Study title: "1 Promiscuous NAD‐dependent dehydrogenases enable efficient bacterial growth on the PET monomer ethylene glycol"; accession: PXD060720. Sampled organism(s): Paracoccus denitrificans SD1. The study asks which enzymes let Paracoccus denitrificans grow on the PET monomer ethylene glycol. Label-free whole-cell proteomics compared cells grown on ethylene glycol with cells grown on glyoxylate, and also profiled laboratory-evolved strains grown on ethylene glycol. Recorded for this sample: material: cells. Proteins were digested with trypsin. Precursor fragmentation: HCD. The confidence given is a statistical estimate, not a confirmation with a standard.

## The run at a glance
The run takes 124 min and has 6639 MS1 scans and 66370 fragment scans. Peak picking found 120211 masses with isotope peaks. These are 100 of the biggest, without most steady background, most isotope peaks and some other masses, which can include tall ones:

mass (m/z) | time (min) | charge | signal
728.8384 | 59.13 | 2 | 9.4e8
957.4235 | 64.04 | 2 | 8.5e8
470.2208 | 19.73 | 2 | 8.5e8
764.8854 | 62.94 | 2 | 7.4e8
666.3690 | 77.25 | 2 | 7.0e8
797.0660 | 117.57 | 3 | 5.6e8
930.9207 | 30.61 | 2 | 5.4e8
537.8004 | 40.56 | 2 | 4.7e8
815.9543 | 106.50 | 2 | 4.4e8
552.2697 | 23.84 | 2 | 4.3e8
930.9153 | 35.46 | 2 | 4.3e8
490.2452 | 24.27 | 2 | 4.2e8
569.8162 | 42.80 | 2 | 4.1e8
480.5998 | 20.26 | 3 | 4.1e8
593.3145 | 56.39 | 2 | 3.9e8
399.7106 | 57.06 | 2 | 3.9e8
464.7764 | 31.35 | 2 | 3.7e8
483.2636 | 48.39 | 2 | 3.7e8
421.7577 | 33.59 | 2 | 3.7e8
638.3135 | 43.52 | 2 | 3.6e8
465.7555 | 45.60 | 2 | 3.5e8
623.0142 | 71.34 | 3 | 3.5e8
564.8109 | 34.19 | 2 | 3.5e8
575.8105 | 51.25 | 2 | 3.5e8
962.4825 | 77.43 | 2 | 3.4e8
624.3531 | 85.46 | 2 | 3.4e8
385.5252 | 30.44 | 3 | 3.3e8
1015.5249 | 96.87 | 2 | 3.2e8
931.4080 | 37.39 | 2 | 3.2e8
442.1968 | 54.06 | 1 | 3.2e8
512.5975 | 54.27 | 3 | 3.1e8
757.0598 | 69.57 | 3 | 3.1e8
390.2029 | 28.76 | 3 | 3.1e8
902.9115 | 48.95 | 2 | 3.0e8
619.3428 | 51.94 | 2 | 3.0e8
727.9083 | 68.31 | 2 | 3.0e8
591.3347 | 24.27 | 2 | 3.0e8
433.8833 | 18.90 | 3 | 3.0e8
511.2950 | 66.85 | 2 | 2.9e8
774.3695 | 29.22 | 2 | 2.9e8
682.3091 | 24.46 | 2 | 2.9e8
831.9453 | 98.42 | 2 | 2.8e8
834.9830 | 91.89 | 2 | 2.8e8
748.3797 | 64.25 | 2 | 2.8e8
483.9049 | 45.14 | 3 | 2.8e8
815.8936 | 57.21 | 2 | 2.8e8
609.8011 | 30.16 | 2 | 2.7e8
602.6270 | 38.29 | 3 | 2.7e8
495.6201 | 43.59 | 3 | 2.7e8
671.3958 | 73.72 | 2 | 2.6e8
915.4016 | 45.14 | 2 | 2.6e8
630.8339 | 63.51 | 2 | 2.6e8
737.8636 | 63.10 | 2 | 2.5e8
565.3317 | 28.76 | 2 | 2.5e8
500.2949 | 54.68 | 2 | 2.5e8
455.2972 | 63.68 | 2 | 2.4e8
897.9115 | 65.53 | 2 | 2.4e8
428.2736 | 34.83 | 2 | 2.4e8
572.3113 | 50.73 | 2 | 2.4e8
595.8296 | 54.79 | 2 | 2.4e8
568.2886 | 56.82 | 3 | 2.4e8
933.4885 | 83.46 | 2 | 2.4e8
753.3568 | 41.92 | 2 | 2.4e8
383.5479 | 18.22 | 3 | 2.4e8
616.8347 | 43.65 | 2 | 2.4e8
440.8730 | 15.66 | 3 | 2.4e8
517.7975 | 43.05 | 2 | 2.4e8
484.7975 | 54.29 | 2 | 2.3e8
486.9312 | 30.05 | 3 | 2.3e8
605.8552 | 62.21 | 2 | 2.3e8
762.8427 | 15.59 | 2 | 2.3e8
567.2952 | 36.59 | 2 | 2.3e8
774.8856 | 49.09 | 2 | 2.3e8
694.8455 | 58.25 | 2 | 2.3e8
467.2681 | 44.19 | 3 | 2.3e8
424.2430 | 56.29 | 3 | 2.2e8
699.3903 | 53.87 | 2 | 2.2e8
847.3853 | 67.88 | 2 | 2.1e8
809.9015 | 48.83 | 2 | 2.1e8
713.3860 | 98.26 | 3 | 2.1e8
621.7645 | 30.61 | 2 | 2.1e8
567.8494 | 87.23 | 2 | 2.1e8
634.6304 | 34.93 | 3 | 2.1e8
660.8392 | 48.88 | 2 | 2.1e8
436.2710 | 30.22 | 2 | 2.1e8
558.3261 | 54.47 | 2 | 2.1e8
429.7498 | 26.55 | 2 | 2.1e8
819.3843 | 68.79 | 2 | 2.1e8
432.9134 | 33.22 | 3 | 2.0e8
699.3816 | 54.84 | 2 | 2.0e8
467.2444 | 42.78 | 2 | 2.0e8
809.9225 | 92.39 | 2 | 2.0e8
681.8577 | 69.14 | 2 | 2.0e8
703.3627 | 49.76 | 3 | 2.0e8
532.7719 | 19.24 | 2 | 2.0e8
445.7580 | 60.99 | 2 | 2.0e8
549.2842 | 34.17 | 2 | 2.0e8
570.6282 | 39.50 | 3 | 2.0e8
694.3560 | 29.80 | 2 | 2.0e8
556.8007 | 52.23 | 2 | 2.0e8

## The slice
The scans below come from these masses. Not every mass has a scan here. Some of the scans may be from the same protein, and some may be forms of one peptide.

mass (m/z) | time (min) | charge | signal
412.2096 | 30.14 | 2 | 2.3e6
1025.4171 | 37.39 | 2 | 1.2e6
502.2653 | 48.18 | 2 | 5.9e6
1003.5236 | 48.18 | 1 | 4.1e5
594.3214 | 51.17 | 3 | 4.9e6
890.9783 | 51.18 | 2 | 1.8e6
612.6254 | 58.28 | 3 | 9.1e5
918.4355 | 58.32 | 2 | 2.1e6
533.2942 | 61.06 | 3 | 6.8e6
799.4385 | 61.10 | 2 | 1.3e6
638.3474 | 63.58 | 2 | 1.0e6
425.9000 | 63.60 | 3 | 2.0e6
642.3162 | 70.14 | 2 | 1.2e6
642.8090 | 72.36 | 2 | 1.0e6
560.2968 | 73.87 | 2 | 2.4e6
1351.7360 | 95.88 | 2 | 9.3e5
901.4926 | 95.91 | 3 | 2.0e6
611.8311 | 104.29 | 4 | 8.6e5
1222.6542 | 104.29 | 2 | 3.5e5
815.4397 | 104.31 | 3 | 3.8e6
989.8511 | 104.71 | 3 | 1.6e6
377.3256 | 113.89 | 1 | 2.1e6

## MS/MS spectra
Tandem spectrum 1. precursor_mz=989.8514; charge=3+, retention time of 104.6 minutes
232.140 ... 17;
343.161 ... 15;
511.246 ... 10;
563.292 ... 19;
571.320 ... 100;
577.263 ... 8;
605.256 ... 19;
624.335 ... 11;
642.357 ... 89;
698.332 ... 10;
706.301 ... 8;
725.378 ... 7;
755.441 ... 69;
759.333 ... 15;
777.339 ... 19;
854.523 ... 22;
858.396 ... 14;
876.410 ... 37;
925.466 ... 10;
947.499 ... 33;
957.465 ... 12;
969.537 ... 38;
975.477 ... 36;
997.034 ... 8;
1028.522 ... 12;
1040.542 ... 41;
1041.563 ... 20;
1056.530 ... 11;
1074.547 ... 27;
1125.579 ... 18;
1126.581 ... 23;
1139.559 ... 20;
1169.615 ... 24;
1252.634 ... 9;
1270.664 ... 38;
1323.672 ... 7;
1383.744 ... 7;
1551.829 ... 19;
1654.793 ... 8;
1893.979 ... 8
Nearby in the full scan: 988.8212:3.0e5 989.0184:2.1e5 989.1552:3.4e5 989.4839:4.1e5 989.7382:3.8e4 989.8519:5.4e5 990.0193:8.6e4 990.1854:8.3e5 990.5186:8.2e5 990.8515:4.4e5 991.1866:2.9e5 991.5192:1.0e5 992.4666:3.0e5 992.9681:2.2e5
Assigned peaks: 571.320: y5; 642.357: y6; 755.441: y7; 1270.664: y12; 969.537: y9; 876.410: b9; 975.477: b10; 947.499: y19^2+; 1074.547: b11; 1169.615: y11; 605.256: b6; 1551.829: y15; 777.339: b8; 232.140: y2; 759.333: b8-H2O; 343.161: GEGV internal; 858.396: b9-H2O; 957.465: b10-H2O; 1056.530: b11-H2O; 997.034: y20^2+; 706.301: b7; 1893.979: y19; 577.263: a6; 1383.744: y13
Interpretation: DFGEGVTAVVVPTGSPALTEADVLAPLEGR, probability 0.99
Source protein: AMP-dependent synthetase and ligase (Pden_1719, A1B2S2)

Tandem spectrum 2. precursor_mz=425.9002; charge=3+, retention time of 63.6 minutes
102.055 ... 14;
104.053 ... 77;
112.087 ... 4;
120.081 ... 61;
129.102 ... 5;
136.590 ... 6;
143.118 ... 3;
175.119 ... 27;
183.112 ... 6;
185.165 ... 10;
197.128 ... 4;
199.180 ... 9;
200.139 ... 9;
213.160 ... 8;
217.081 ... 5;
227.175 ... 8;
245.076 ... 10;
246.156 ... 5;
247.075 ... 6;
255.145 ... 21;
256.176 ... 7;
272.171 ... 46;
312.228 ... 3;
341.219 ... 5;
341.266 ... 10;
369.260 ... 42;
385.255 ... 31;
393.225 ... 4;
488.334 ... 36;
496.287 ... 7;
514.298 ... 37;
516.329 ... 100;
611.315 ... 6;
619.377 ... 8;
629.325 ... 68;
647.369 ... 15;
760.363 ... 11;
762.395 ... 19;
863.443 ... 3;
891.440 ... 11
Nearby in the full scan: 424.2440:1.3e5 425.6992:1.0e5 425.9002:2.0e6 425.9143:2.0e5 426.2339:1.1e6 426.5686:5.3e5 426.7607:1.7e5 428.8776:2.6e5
Assigned peaks: 516.329: b4; 104.053: Imm-M; 629.325: y5; 120.081: b2-NH3^2+; 272.171: y2; 369.260: b3; 514.298: y4; 488.334: a4; 385.255: y3; 175.119: y1; 255.145: y2-NH3; 762.395: b6; 647.369: b5; 102.055: Imm-E; 891.440: b7; 760.363: y6; 245.076: DE internal; 185.165: VL-CO internal; 341.266: a3; 213.160: VL internal; 619.377: a5; 496.287: y4-H2O; 256.176: b2; 247.075: MD internal; 136.590: y2^2+; 611.315: y5-H2O; 217.081: DE-CO internal; 112.087: Imm-R-NH3; 863.443: a7
Interpretation: RVLFMDELPR, probability 0.99
Source protein: AMP-dependent synthetase and ligase (Pden_1719, A1B2S2)

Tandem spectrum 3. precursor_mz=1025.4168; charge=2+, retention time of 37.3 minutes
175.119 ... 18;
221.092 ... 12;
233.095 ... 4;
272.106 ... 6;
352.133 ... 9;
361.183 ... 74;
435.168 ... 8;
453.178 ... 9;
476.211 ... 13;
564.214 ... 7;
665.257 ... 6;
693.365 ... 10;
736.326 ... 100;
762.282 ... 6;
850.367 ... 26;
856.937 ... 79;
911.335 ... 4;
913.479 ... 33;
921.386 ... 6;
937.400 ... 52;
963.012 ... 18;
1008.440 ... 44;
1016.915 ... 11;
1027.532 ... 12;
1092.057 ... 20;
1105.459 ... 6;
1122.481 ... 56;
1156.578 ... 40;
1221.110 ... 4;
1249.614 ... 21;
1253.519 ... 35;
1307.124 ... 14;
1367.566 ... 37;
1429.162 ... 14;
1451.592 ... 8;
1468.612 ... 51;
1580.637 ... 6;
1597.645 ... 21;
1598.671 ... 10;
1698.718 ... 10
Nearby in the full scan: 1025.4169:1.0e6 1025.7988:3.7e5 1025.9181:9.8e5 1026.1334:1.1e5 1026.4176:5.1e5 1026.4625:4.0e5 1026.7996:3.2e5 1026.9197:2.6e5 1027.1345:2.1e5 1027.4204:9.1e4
Assigned peaks: 736.326: y6; 361.183: y3; 1122.481: y10; 937.400: y8; 1468.612: y13; 1008.440: y9; 1367.566: y12; 1253.519: y11; 850.367: y7; 1597.645: y14; 175.119: y1; 476.211: y4; 221.092: b2; 1698.718: y15; 352.133: b3; 453.178: b4; 1451.592: y13-NH3; 435.168: b4-H2O; 564.214: b5-H2O; 665.257: b6-H2O; 1580.637: y14-NH3; 1105.459: y10-NH3; 911.335: b8-NH3; 233.095: MT internal
Interpretation: YGMTETNMNASNPYDGER, probability 0.99
Source protein: AMP-dependent synthetase and ligase (Pden_1719, A1B2S2)

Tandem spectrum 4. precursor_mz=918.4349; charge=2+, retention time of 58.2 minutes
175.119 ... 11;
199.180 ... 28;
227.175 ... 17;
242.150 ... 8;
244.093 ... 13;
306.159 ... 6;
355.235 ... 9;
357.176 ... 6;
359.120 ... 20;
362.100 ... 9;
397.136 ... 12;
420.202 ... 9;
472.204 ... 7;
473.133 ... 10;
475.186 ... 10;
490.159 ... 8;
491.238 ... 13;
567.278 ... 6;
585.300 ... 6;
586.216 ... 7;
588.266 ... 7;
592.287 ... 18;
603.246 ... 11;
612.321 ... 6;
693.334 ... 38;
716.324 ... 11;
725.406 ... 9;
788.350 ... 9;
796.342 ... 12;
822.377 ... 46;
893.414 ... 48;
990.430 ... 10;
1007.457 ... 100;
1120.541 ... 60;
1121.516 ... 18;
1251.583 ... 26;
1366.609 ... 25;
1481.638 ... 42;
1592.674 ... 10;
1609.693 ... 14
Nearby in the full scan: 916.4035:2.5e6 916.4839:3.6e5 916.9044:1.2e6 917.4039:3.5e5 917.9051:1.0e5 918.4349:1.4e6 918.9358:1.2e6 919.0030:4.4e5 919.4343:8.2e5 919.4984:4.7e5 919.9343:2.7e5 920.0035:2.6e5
Assigned peaks: 1007.457: y9; 1120.541: y10; 893.414: y8; 822.377: y7; 1481.638: y13; 693.334: y6; 199.180: a2; 1251.583: y11; 1366.609: y12; 359.120: QDD internal; 592.287: y5; 227.175: b2; 1609.693: y14; 244.093: QD internal; 491.238: y4; 796.342: y14-H2O^2+; 716.324: b6; 175.119: y1; 475.186: DDML internal; 1592.674: y14-NH3; 990.430: y9-NH3; 420.202: y3; 362.100: DDM internal; 355.235: b3; 490.159: QDDM internal; 242.150: LQ internal; 472.204: LQDD internal; 567.278: b5-H2O; 306.159: y2; 357.176: LQD internal
Interpretation: LLQDDMLNAETTANMR, probability 0.99
Source protein: AMP-dependent synthetase and ligase (Pden_1719, A1B2S2)

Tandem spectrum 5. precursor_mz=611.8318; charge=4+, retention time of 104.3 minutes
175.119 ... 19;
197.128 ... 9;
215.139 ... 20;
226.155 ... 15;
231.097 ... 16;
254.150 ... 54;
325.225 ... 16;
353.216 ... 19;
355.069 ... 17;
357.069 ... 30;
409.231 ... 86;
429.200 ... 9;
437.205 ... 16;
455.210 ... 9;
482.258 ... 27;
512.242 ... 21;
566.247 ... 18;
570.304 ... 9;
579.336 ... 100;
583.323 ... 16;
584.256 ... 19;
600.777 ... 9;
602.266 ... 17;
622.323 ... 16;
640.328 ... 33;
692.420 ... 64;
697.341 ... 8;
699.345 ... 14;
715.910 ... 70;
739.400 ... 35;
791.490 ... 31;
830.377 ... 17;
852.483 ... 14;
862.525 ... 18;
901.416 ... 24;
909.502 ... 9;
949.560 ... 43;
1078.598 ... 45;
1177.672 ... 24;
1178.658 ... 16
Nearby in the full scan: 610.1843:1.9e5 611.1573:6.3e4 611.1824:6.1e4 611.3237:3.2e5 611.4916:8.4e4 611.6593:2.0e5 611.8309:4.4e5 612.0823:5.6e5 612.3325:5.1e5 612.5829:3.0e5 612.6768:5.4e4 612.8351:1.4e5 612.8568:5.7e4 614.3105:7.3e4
Assigned peaks: 579.336: y5; 409.231: y3; 715.910: y14^2+; 692.420: y6; 254.150: PGV internal; 1078.598: y10; 949.560: y9; 791.490: y7; 482.258: PGVVE internal; 1177.672: y11; 901.416: b8; 215.139: a2; 175.119: y1; 353.216: PGVV internal; 584.256: b5-H2O; 862.525: y8; 602.266: b5; 830.377: b7; 231.097: ET internal; 429.200: EIDA internal; 455.210: b4-H2O; 697.341: b6-H2O
Interpretation: EIETEIDALPGVVESAVIGLPHR, probability 0.99
Source protein: AMP-dependent synthetase and ligase (Pden_1719, A1B2S2)

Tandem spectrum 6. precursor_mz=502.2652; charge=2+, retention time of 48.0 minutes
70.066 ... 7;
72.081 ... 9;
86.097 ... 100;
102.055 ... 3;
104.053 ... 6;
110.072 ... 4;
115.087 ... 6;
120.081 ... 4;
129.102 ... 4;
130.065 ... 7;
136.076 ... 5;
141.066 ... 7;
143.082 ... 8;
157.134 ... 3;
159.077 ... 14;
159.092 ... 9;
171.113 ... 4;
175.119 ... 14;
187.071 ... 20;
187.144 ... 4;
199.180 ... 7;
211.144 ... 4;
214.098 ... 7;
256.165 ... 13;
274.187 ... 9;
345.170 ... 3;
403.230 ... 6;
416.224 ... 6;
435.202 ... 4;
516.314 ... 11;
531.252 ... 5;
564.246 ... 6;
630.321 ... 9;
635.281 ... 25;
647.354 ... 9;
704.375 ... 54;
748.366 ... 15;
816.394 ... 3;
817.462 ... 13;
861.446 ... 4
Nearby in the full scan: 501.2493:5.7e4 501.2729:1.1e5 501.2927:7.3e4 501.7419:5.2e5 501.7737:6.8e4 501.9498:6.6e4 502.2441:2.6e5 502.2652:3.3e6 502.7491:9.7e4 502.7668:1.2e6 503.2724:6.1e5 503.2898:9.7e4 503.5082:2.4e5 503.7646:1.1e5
Assigned peaks: 86.097: Imm-L/I; 704.375: y6; 187.071: b2; 159.077: a2; 175.119: y1; 817.462: y7; 516.314: y4; 72.081: Imm-V; 274.187: y2; 647.354: y5; 104.053: Imm-M; 403.230: y3; 171.113: IG internal; 102.055: Imm-E
Interpretation: GEIGMIEVR, probability 0.99
Source protein: AMP-dependent synthetase and ligase (Pden_1719, A1B2S2)
Likely interfering peptide: AALLAEMER [z=2] - 143.082: b2; 256.165: b3; 435.202: y3; 564.246: y4; 635.281: y5; 748.366: y6; 861.446: y7

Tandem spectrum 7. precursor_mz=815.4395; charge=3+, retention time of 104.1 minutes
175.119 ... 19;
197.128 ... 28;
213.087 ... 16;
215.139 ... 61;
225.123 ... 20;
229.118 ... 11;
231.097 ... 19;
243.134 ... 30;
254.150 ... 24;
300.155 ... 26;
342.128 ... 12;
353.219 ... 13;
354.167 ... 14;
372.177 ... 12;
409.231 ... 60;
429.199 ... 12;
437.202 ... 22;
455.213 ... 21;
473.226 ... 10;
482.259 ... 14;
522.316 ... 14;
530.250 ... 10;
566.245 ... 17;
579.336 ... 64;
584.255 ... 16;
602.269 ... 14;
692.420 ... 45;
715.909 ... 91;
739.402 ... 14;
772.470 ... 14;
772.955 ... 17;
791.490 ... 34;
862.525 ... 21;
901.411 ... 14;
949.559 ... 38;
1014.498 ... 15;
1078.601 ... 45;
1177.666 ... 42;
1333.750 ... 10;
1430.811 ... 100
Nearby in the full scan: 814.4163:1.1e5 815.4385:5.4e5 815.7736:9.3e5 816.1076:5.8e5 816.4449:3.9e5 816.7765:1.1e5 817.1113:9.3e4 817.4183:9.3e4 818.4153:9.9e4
Same neutral mass as scan 5, in a different charge state and at about the same time. Recurring here: that scan's y5, y6, y7, y8, y9, y10, y11 and y14^2+.
Assigned peaks: 1430.811: y14; 715.909: y14^2+; 579.336: y5; 215.139: a2; 409.231: y3; 692.420: y6; 1078.601: y10; 1177.666: y11; 949.559: y9; 791.490: y7; 243.134: b2; 300.155: IDA internal; 254.150: PGV internal; 455.213: b4-H2O; 862.525: y8; 225.123: b2-H2O; 231.097: ET internal; 175.119: y1; 213.087: ET-H2O internal; 584.255: b5-H2O; 1014.498: b9; 522.316: y4; 482.259: PGVVE internal; 602.269: b5; 354.167: b3-H2O; 901.411: b8; 353.219: PGVV internal; 372.177: b3; 429.199: EIDA internal; 229.118: ID internal; 1333.750: y13; 473.226: b4
Interpretation: EIETEIDALPGVVESAVIGLPHR, probability 0.99
Source protein: AMP-dependent synthetase and ligase (Pden_1719, A1B2S2)

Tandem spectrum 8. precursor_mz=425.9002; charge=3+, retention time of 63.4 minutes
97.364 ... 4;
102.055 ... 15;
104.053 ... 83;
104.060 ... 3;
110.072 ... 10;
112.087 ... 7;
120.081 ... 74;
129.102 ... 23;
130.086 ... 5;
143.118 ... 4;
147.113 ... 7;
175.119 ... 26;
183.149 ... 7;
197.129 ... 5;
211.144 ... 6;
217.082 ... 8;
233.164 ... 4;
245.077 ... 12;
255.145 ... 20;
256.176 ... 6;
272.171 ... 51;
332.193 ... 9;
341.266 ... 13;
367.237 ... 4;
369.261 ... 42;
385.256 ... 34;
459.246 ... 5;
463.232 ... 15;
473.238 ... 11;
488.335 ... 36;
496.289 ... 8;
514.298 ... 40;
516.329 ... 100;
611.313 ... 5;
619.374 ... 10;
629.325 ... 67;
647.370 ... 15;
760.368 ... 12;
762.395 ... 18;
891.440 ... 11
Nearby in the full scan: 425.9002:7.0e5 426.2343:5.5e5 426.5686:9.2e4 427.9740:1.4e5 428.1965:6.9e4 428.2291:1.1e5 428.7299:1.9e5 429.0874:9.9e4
Same precursor as scan 2 and at about the same time. Shared peaks include scan 2's b6, b7, y1, y2, y3, y4, y5 and y6.
Assigned peaks: 516.329: b4; 104.053: Imm-M; 120.081: b2-NH3^2+; 629.325: y5; 272.171: y2; 369.261: b3; 514.298: y4; 488.335: a4; 385.256: y3; 175.119: y1; 255.145: y2-NH3; 762.395: b6; 102.055: Imm-E; 647.370: b5; 341.266: a3; 760.368: y6; 245.077: DE internal; 891.440: b7; 619.374: a5; 496.289: y4-H2O; 217.082: DE-CO internal; 112.087: Imm-R-NH3; 183.149: LP-CO internal; 256.176: b2; 211.144: LP internal; 611.313: y5-H2O
Interpretation: RVLFMDELPR, probability 0.99
Source protein: AMP-dependent synthetase and ligase (Pden_1719, A1B2S2)

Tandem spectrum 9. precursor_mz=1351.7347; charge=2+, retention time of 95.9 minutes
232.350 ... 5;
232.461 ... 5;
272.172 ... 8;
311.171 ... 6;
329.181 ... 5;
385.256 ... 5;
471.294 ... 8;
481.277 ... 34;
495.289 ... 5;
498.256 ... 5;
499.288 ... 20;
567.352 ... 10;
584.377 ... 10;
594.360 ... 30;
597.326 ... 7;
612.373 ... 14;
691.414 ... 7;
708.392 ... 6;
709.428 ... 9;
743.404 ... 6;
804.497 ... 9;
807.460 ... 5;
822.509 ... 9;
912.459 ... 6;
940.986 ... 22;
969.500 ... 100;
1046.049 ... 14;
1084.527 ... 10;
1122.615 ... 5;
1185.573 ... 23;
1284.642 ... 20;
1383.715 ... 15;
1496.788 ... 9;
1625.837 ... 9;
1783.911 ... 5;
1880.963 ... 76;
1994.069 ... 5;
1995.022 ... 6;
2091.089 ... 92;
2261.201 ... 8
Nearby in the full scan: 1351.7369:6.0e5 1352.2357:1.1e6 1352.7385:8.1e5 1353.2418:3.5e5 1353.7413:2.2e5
Assigned peaks: 969.500: y9; 2091.089: y20; 1880.963: y18; 481.277: b6-H2O; 594.360: b7-H2O; 1185.573: y11; 940.986: y18^2+; 1284.642: y12; 499.288: b6; 1383.715: y13; 1046.049: y20^2+; 612.373: b7; 584.377: a7; 1084.527: y10; 822.509: b9; 804.497: b9-H2O; 1496.788: y14; 709.428: b8; 1625.837: y15; 2261.201: y22; 272.172: y2; 471.294: a6; 691.414: b8-H2O; 597.326: PGTEIV internal; 743.404: y7; 329.181: AGTV internal; 498.256: PGTEI internal; 385.256: y3; 1783.911: y17
Interpretation: IAGTVGLPLPGTEIVVTDPETGAELPR, probability 0.99
Source protein: AMP-dependent synthetase and ligase (Pden_1719, A1B2S2)

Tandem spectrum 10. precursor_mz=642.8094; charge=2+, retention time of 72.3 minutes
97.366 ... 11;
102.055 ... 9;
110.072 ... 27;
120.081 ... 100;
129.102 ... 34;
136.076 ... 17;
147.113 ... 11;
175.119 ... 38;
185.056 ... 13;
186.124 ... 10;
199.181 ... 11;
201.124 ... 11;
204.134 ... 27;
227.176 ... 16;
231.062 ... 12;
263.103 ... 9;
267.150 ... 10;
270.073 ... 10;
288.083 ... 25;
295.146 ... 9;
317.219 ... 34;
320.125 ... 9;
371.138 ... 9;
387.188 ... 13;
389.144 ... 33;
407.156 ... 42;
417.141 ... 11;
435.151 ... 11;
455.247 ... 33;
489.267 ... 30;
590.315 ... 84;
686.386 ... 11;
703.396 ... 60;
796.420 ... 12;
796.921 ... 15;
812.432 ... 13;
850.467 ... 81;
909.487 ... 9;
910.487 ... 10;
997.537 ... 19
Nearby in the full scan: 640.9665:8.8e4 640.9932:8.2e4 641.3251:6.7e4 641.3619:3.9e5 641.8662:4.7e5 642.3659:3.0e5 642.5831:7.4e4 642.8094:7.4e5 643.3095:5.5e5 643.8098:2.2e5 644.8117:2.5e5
Assigned peaks: 120.081: Imm-F; 590.315: y6; 850.467: y8; 703.396: y7; 407.156: a4; 129.102: y1-H2O; 317.219: y3; 489.267: y5; 204.134: y2; 288.083: b3; 997.537: y9; 387.188: ITGD internal; 231.062: b2; 435.151: b4; 417.141: b4-H2O; 147.113: y1; 267.150: FF-CO internal; 270.073: b3-H2O; 186.124: y2-H2O; 320.125: N(+0.98)GF internal; 295.146: FF internal
Interpretation: DN(+0.98)GFFITGDLGK, probability 0.98
Source protein: AMP-dependent synthetase and ligase (Pden_1719, A1B2S2)

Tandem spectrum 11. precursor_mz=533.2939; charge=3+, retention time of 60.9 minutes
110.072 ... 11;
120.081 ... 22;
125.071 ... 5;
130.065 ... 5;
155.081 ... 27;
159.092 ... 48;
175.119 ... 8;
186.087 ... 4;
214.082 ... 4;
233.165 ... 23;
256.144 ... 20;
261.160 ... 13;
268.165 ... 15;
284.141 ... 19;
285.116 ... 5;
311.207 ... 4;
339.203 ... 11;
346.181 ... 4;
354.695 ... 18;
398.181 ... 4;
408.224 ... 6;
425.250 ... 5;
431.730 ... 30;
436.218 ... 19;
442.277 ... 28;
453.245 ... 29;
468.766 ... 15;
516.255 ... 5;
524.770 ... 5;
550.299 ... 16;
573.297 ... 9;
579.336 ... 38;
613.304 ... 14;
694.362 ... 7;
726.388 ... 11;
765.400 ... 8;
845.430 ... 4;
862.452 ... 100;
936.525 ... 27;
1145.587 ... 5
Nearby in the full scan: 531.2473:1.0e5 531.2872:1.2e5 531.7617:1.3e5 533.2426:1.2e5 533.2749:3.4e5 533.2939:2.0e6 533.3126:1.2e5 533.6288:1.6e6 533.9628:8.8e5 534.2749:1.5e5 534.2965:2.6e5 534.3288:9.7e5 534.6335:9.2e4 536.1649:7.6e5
Assigned peaks: 936.525: y8; 233.165: a2; 120.081: Imm-F; 354.695: y6-H2O^2+; 468.766: y8^2+; 613.304: y5; 261.160: b2; 726.388: y6; 110.072: Imm-H; 573.297: b6-H2O; 175.119: y1
Interpretation: LFVSGSAPLLAETHR, probability 0.90
Source protein: AMP-dependent synthetase and ligase (Pden_1719, A1B2S2)

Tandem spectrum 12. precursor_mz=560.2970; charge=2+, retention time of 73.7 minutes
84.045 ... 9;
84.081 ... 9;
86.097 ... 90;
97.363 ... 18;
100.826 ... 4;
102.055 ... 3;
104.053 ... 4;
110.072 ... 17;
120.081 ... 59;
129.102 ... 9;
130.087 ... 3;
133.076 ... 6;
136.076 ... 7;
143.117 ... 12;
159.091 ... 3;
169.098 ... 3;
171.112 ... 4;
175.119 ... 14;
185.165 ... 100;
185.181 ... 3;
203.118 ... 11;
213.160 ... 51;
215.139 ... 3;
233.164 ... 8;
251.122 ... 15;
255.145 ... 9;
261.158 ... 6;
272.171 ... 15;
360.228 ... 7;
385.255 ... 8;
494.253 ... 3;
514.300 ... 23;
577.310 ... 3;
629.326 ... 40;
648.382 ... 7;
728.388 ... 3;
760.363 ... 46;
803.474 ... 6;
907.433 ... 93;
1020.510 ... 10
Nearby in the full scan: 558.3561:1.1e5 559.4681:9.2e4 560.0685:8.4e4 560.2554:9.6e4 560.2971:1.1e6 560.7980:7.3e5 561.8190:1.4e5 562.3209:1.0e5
Compared with scan 2, the neutral mass is about 156.10 Da lighter. The peaks in common include scan 2's y1, y2, y3, y4, y5 and y6. Shifted by that mass: that scan's b3 to 213.160 (b2 here), b4 to 360.228 (b3 here).
Assigned peaks: 185.165: a2; 907.433: y7; 86.097: Imm-L/I; 120.081: Imm-F; 213.160: b2; 760.363: y6; 629.326: y5; 514.300: y4; 272.171: y2; 175.119: y1; 1020.510: y8; 255.145: y2-NH3; 84.045: Imm-E-H2O; 233.164: LF-CO internal; 385.255: y3; 360.228: b3; 261.158: LF internal; 104.053: Imm-M; 102.055: Imm-E
Interpretation: VLFMDELPR, probability 0.99
Source protein: AMP-dependent synthetase and ligase (Pden_1719, A1B2S2)

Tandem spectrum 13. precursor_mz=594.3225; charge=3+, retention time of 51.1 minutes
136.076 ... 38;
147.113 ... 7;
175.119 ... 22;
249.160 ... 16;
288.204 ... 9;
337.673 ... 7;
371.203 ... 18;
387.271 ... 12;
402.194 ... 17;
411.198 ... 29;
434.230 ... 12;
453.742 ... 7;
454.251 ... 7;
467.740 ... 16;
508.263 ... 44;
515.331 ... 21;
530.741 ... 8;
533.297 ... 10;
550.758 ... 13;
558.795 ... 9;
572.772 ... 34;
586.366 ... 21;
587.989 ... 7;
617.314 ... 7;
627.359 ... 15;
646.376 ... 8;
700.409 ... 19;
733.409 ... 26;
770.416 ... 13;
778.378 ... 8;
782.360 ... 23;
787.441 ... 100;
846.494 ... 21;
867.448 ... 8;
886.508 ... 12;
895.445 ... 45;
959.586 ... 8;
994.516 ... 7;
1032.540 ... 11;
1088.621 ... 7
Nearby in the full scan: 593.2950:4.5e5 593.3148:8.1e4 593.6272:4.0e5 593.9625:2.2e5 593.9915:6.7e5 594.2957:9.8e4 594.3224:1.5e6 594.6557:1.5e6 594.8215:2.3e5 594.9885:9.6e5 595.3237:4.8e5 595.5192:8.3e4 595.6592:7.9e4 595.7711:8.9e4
Assigned peaks: 787.441: y7; 895.445: b9; 782.360: b8; 175.119: y1; 586.366: y5; 515.331: y4; 700.409: y6; 770.416: y7-NH3; 387.271: y3; 886.508: y8; 288.204: y2; 867.448: a9; 994.516: b10
Interpretation: GAMLTHGNLVSNAQVLR, probability 0.99
Source protein: AMP-dependent synthetase and ligase (Pden_1719, A1B2S2)

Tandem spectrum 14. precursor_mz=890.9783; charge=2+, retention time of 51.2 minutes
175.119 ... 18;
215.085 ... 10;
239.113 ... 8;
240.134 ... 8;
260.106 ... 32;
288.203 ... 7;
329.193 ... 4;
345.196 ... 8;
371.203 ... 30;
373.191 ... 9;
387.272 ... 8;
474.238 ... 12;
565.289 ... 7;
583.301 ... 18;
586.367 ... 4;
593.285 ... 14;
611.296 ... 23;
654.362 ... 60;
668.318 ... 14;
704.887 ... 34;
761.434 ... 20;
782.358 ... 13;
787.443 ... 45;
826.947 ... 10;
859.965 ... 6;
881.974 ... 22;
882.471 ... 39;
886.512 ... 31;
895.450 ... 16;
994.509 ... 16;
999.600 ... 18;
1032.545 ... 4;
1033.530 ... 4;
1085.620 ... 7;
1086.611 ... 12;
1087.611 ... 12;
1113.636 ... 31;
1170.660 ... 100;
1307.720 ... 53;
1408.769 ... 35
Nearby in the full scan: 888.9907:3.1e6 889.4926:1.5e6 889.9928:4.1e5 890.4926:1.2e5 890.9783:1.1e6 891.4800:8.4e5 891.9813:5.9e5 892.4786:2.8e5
The same neutral mass as scan 13, in a different charge state and at about the same time. The peaks in common include that scan's b9, b10, y1, y2, y3, y5, y7 and y8.
Assigned peaks: 1170.660: y11; 654.362: y12^2+; 1307.720: y12; 787.443: y7; 882.471: prec-NH3^2+; 1408.769: y13; 704.887: y13^2+; 260.106: b3; 886.512: y8; 1113.636: y10; 611.296: b6; 881.974: prec-H2O^2+; 761.434: y14^2+; 583.301: a6; 999.600: y9; 175.119: y1; 994.509: b10; 895.450: b9; 593.285: b6-H2O; 668.318: b7; 782.358: b8; 474.238: b5; 826.947: y15^2+; 373.191: b4; 345.196: a4; 387.272: y3; 239.113: TH internal; 288.203: y2; 586.367: y5
Interpretation: GAMLTHGNLVSNAQVLR, probability 0.99
Source protein: AMP-dependent synthetase and ligase (Pden_1719, A1B2S2)

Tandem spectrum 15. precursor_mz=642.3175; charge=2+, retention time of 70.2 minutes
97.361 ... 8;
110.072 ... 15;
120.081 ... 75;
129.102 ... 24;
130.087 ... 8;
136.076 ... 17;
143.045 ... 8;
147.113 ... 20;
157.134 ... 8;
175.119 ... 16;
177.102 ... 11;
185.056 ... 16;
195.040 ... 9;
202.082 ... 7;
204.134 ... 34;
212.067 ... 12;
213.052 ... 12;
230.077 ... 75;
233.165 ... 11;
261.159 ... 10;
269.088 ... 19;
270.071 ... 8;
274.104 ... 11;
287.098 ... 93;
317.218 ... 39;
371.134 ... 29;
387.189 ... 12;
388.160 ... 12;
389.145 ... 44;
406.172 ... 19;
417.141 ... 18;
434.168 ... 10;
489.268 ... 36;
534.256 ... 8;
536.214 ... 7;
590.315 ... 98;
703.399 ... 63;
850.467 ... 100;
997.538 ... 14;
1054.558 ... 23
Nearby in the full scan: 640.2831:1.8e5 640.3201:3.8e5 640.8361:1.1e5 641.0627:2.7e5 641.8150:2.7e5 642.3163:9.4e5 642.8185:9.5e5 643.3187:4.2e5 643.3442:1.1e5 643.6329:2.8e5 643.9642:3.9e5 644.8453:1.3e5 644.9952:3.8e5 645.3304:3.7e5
Relative to scan 10, this peptide measures about 0.98 Da lighter. The peaks in common include that scan's y1, y2, y3, y5, y6, y7, y8 and y9. Shifted by that mass: scan 10's b2 to 230.077, b3 to 287.098, b4 to 434.168.
Assigned peaks: 850.467: y8; 590.315: y6; 287.098: b3; 120.081: Imm-F; 230.077: b2; 703.399: y7; 317.218: y3; 489.268: y5; 204.134: y2; 129.102: y1-H2O; 1054.558: y10; 147.113: y1; 269.088: b3-H2O; 406.172: a4; 417.141: b4-NH3; 997.538: y9; 212.067: b2-H2O; 387.189: ITGD internal; 213.052: b2-NH3; 233.165: FI-CO internal; 274.104: TGD internal; 261.159: FI internal; 434.168: b4; 270.071: b3-NH3; 130.087: y1-NH3; 202.082: a2
Interpretation: DNGFFITGDLGK, probability 0.99
Source protein: AMP-dependent synthetase and ligase (Pden_1719, A1B2S2)

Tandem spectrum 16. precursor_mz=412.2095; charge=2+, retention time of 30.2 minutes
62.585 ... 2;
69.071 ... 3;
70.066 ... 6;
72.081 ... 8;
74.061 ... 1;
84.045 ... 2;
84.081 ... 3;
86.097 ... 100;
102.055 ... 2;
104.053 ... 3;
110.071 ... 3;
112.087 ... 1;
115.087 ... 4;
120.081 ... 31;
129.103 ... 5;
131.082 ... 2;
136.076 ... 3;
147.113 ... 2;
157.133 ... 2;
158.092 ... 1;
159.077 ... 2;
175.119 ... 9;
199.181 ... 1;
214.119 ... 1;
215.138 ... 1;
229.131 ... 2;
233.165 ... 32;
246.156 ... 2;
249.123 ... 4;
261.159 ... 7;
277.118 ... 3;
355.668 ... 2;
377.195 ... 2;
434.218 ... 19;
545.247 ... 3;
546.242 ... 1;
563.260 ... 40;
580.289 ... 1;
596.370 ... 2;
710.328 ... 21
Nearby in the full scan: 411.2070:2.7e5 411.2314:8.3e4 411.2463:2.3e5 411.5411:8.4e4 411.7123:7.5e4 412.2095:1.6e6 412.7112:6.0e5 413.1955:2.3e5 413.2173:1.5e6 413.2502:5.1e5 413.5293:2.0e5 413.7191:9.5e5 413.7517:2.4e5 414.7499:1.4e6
Assigned peaks: 86.097: Imm-L/I; 563.260: y5; 233.165: a2; 120.081: Imm-F; 710.328: y6; 434.218: y4; 175.119: y1; 261.159: b2; 249.123: FE-CO internal; 545.247: y5-H2O; 104.053: Imm-M; 277.118: FE internal; 229.131: y2-NH3; 84.045: Imm-E-H2O; 246.156: y2; 102.055: Imm-E; 377.195: y3; 355.668: y6^2+; 158.092: y1-NH3; 112.087: Imm-R-NH3
Interpretation: IFEGMAR, probability 0.99
Source protein: AMP-dependent synthetase and ligase (Pden_1719, A1B2S2)

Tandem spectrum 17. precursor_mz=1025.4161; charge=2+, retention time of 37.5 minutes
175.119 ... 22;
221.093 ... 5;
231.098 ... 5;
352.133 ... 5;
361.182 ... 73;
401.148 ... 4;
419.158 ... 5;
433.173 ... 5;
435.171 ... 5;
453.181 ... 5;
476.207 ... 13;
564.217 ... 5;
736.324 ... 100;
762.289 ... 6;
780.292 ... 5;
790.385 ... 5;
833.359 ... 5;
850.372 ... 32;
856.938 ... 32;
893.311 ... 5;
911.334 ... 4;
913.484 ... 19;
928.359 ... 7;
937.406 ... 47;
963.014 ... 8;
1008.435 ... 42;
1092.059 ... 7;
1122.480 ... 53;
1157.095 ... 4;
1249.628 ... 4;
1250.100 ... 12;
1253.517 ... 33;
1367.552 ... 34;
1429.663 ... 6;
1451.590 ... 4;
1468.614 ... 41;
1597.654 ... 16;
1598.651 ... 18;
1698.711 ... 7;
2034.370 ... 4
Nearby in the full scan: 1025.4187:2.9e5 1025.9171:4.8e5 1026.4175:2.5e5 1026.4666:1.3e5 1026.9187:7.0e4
The same precursor as scan 3 and at about the same time. The peaks in common include that scan's y8, y9, y10, y11, y12, y13, y14 and y15.
Assigned peaks: 736.324: y6; 361.182: y3; 1122.480: y10; 937.406: y8; 1008.435: y9; 1468.614: y13; 1367.552: y12; 1253.517: y11; 850.372: y7; 175.119: y1; 1598.651: y14 M+1; 1597.654: y14; 476.207: y4; 1698.711: y15; 928.359: b8; 435.171: b4-H2O; 780.292: b7-NH3; 453.181: b4; 419.158: GMTE internal; 221.093: b2; 352.133: b3; 231.098: TE internal; 564.217: b5-H2O; 433.173: PYDG internal; 911.334: b8-NH3; 1451.590: y13-NH3
Interpretation: YGMTETNMNASNPYDGER, probability 0.99
Source protein: AMP-dependent synthetase and ligase (Pden_1719, A1B2S2)

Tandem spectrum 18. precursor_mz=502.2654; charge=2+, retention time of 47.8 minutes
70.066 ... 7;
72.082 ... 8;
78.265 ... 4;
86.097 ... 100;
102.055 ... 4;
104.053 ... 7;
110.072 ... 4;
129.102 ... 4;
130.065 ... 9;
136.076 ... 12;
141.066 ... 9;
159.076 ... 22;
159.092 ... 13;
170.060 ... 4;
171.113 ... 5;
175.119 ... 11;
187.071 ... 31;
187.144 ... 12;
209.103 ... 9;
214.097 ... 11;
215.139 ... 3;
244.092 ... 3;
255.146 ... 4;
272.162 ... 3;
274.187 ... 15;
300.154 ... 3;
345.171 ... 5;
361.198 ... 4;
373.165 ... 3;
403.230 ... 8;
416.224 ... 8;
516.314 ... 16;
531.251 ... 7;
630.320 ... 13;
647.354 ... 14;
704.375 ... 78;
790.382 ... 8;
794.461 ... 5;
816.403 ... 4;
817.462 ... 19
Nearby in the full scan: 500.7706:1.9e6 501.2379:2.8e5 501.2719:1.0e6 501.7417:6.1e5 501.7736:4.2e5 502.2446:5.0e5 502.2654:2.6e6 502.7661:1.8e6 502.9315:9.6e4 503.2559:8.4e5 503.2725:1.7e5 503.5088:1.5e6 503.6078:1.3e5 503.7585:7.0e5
The same precursor as scan 6 and at about the same time. The peaks in common include that scan's b2, y1, y2, y3, y4, y5, y6 and y7.
Assigned peaks: 86.097: Imm-L/I; 704.375: y6; 187.071: b2; 159.076: a2; 817.462: y7; 516.314: y4; 274.187: y2; 647.354: y5; 175.119: y1; 72.082: Imm-V; 403.230: y3; 104.053: Imm-M; 171.113: IG internal; 102.055: Imm-E; 300.154: b3; 272.162: a3
Interpretation: GEIGMIEVR, probability 0.99
Source protein: AMP-dependent synthetase and ligase (Pden_1719, A1B2S2)

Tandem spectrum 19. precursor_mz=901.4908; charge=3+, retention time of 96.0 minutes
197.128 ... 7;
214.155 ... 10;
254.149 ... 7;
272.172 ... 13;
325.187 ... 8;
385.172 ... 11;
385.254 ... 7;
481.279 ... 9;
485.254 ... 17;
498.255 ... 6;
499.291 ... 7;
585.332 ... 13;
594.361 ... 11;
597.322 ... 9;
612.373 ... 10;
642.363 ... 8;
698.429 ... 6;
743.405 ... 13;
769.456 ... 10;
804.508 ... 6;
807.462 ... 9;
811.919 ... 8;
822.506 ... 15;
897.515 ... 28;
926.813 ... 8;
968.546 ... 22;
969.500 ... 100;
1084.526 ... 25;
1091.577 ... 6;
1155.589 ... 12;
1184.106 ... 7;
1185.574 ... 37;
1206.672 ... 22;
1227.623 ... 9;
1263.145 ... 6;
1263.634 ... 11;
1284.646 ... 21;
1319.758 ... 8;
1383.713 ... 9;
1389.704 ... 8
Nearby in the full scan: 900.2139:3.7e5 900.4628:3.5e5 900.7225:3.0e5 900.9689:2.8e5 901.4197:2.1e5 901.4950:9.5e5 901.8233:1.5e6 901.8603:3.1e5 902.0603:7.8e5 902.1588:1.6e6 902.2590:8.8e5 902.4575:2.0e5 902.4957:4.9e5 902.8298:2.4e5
The same neutral mass as scan 9, at another charge and at about the same time. Shared peaks include that scan's y2, y3, y7, y9, y10, y11, y12 and y13.
Assigned peaks: 969.500: y9; 1185.574: y11; 1084.526: y10; 1206.672: b13; 1284.646: y12; 485.254: y9^2+; 822.506: b9; 272.172: y2; 743.405: y7; 585.332: y5; 594.361: b7-H2O; 385.172: PGTE internal; 214.155: a3; 612.373: b7; 597.322: PGTEIV internal; 481.279: b6-H2O; 1383.713: y13; 1319.758: b14; 325.187: b4-H2O; 642.363: y6; 385.254: y3; 499.291: b6; 498.255: PGTEI internal
Interpretation: IAGTVGLPLPGTEIVVTDPETGAELPR, probability 0.99
Source protein: AMP-dependent synthetase and ligase (Pden_1719, A1B2S2)

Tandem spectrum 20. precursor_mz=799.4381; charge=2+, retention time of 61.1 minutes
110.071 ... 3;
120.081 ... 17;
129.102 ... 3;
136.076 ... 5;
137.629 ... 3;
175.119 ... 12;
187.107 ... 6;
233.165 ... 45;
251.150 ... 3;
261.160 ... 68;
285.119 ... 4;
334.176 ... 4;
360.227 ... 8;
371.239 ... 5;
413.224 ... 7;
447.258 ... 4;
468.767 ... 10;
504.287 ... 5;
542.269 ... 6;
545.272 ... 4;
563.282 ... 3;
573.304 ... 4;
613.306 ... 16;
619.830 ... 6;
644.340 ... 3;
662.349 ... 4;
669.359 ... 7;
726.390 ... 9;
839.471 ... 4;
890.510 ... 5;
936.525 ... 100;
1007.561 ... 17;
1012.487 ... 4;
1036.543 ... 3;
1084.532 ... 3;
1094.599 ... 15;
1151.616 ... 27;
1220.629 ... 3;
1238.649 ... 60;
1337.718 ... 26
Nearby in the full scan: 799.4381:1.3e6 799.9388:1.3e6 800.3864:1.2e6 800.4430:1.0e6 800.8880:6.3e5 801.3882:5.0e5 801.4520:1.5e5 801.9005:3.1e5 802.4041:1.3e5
Same neutral mass as scan 11, in a different charge state and at about the same time. Shared peaks include scan 11's b2, y1, y5, y6, y8 and y8^2+.
Assigned peaks: 936.525: y8; 261.160: b2; 1238.649: y12; 233.165: a2; 1151.616: y11; 1337.718: y13; 120.081: Imm-F; 1007.561: y9; 613.306: y5; 1094.599: y10; 175.119: y1; 468.767: y8^2+; 726.390: y6; 360.227: b3; 413.224: y3; 669.359: y13^2+; 542.269: y4; 619.830: y12^2+; 187.107: VS internal; 504.287: b5; 447.258: b4; 839.471: y7; 662.349: b7; 573.304: b6-H2O; 334.176: FVS internal; 1220.629: y12-H2O; 644.340: b7-H2O; 110.071: Imm-H
Interpretation: LFVSGSAPLLAETHR, probability 0.99
Source protein: AMP-dependent synthetase and ligase (Pden_1719, A1B2S2)

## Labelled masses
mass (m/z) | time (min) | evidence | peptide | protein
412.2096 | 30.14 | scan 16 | IFEGMAR | AMP-dependent synthetase and ligase (A1B2S2)
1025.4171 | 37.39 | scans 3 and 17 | YGMTETNMNASNPYDGER | AMP-dependent synthetase and ligase (A1B2S2)
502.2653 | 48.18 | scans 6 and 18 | GEIGMIEVR | AMP-dependent synthetase and ligase (A1B2S2)
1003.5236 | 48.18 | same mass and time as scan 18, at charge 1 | GEIGMIEVR | AMP-dependent synthetase and ligase (A1B2S2)
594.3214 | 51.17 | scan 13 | GAMLTHGNLVSNAQVLR | AMP-dependent synthetase and ligase (A1B2S2)
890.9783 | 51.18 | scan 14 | GAMLTHGNLVSNAQVLR | AMP-dependent synthetase and ligase (A1B2S2)
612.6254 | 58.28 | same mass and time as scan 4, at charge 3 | LLQDDMLNAETTANMR | AMP-dependent synthetase and ligase (A1B2S2)
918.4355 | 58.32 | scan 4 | LLQDDMLNAETTANMR | AMP-dependent synthetase and ligase (A1B2S2)
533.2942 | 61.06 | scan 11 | LFVSGSAPLLAETHR | AMP-dependent synthetase and ligase (A1B2S2)
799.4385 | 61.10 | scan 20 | LFVSGSAPLLAETHR | AMP-dependent synthetase and ligase (A1B2S2)
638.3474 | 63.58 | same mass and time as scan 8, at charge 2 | RVLFMDELPR | AMP-dependent synthetase and ligase (A1B2S2)
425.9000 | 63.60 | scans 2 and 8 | RVLFMDELPR | AMP-dependent synthetase and ligase (A1B2S2)
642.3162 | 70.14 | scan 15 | DNGFFITGDLGK | AMP-dependent synthetase and ligase (A1B2S2)
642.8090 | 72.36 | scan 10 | DN(+0.98)GFFITGDLGK | AMP-dependent synthetase and ligase (A1B2S2)
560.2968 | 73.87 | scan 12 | VLFMDELPR | AMP-dependent synthetase and ligase (A1B2S2)
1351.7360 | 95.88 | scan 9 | IAGTVGLPLPGTEIVVTDPETGAELPR | AMP-dependent synthetase and ligase (A1B2S2)
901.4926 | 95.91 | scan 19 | IAGTVGLPLPGTEIVVTDPETGAELPR | AMP-dependent synthetase and ligase (A1B2S2)
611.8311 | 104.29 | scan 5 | EIETEIDALPGVVESAVIGLPHR | AMP-dependent synthetase and ligase (A1B2S2)
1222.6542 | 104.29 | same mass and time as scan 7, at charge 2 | EIETEIDALPGVVESAVIGLPHR | AMP-dependent synthetase and ligase (A1B2S2)
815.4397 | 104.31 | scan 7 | EIETEIDALPGVVESAVIGLPHR | AMP-dependent synthetase and ligase (A1B2S2)
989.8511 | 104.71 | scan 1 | DFGEGVTAVVVPTGSPALTEADVLAPLEGR | AMP-dependent synthetase and ligase (A1B2S2)
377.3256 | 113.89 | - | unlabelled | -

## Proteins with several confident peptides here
- Scans 1, 2, 3, 4, 5, 6, 7, 8, 9, 10, 11, 12, 13, 14, 15, 16, 17, 18, 19 and 20: 12 peptides of AMP-dependent synthetase and ligase (Pden_1719, A1B2S2). These scans cover residues 172-188, 236-242, 256-286, 300-353, 374-385, 413-465 and 474-483 of its 503 residues.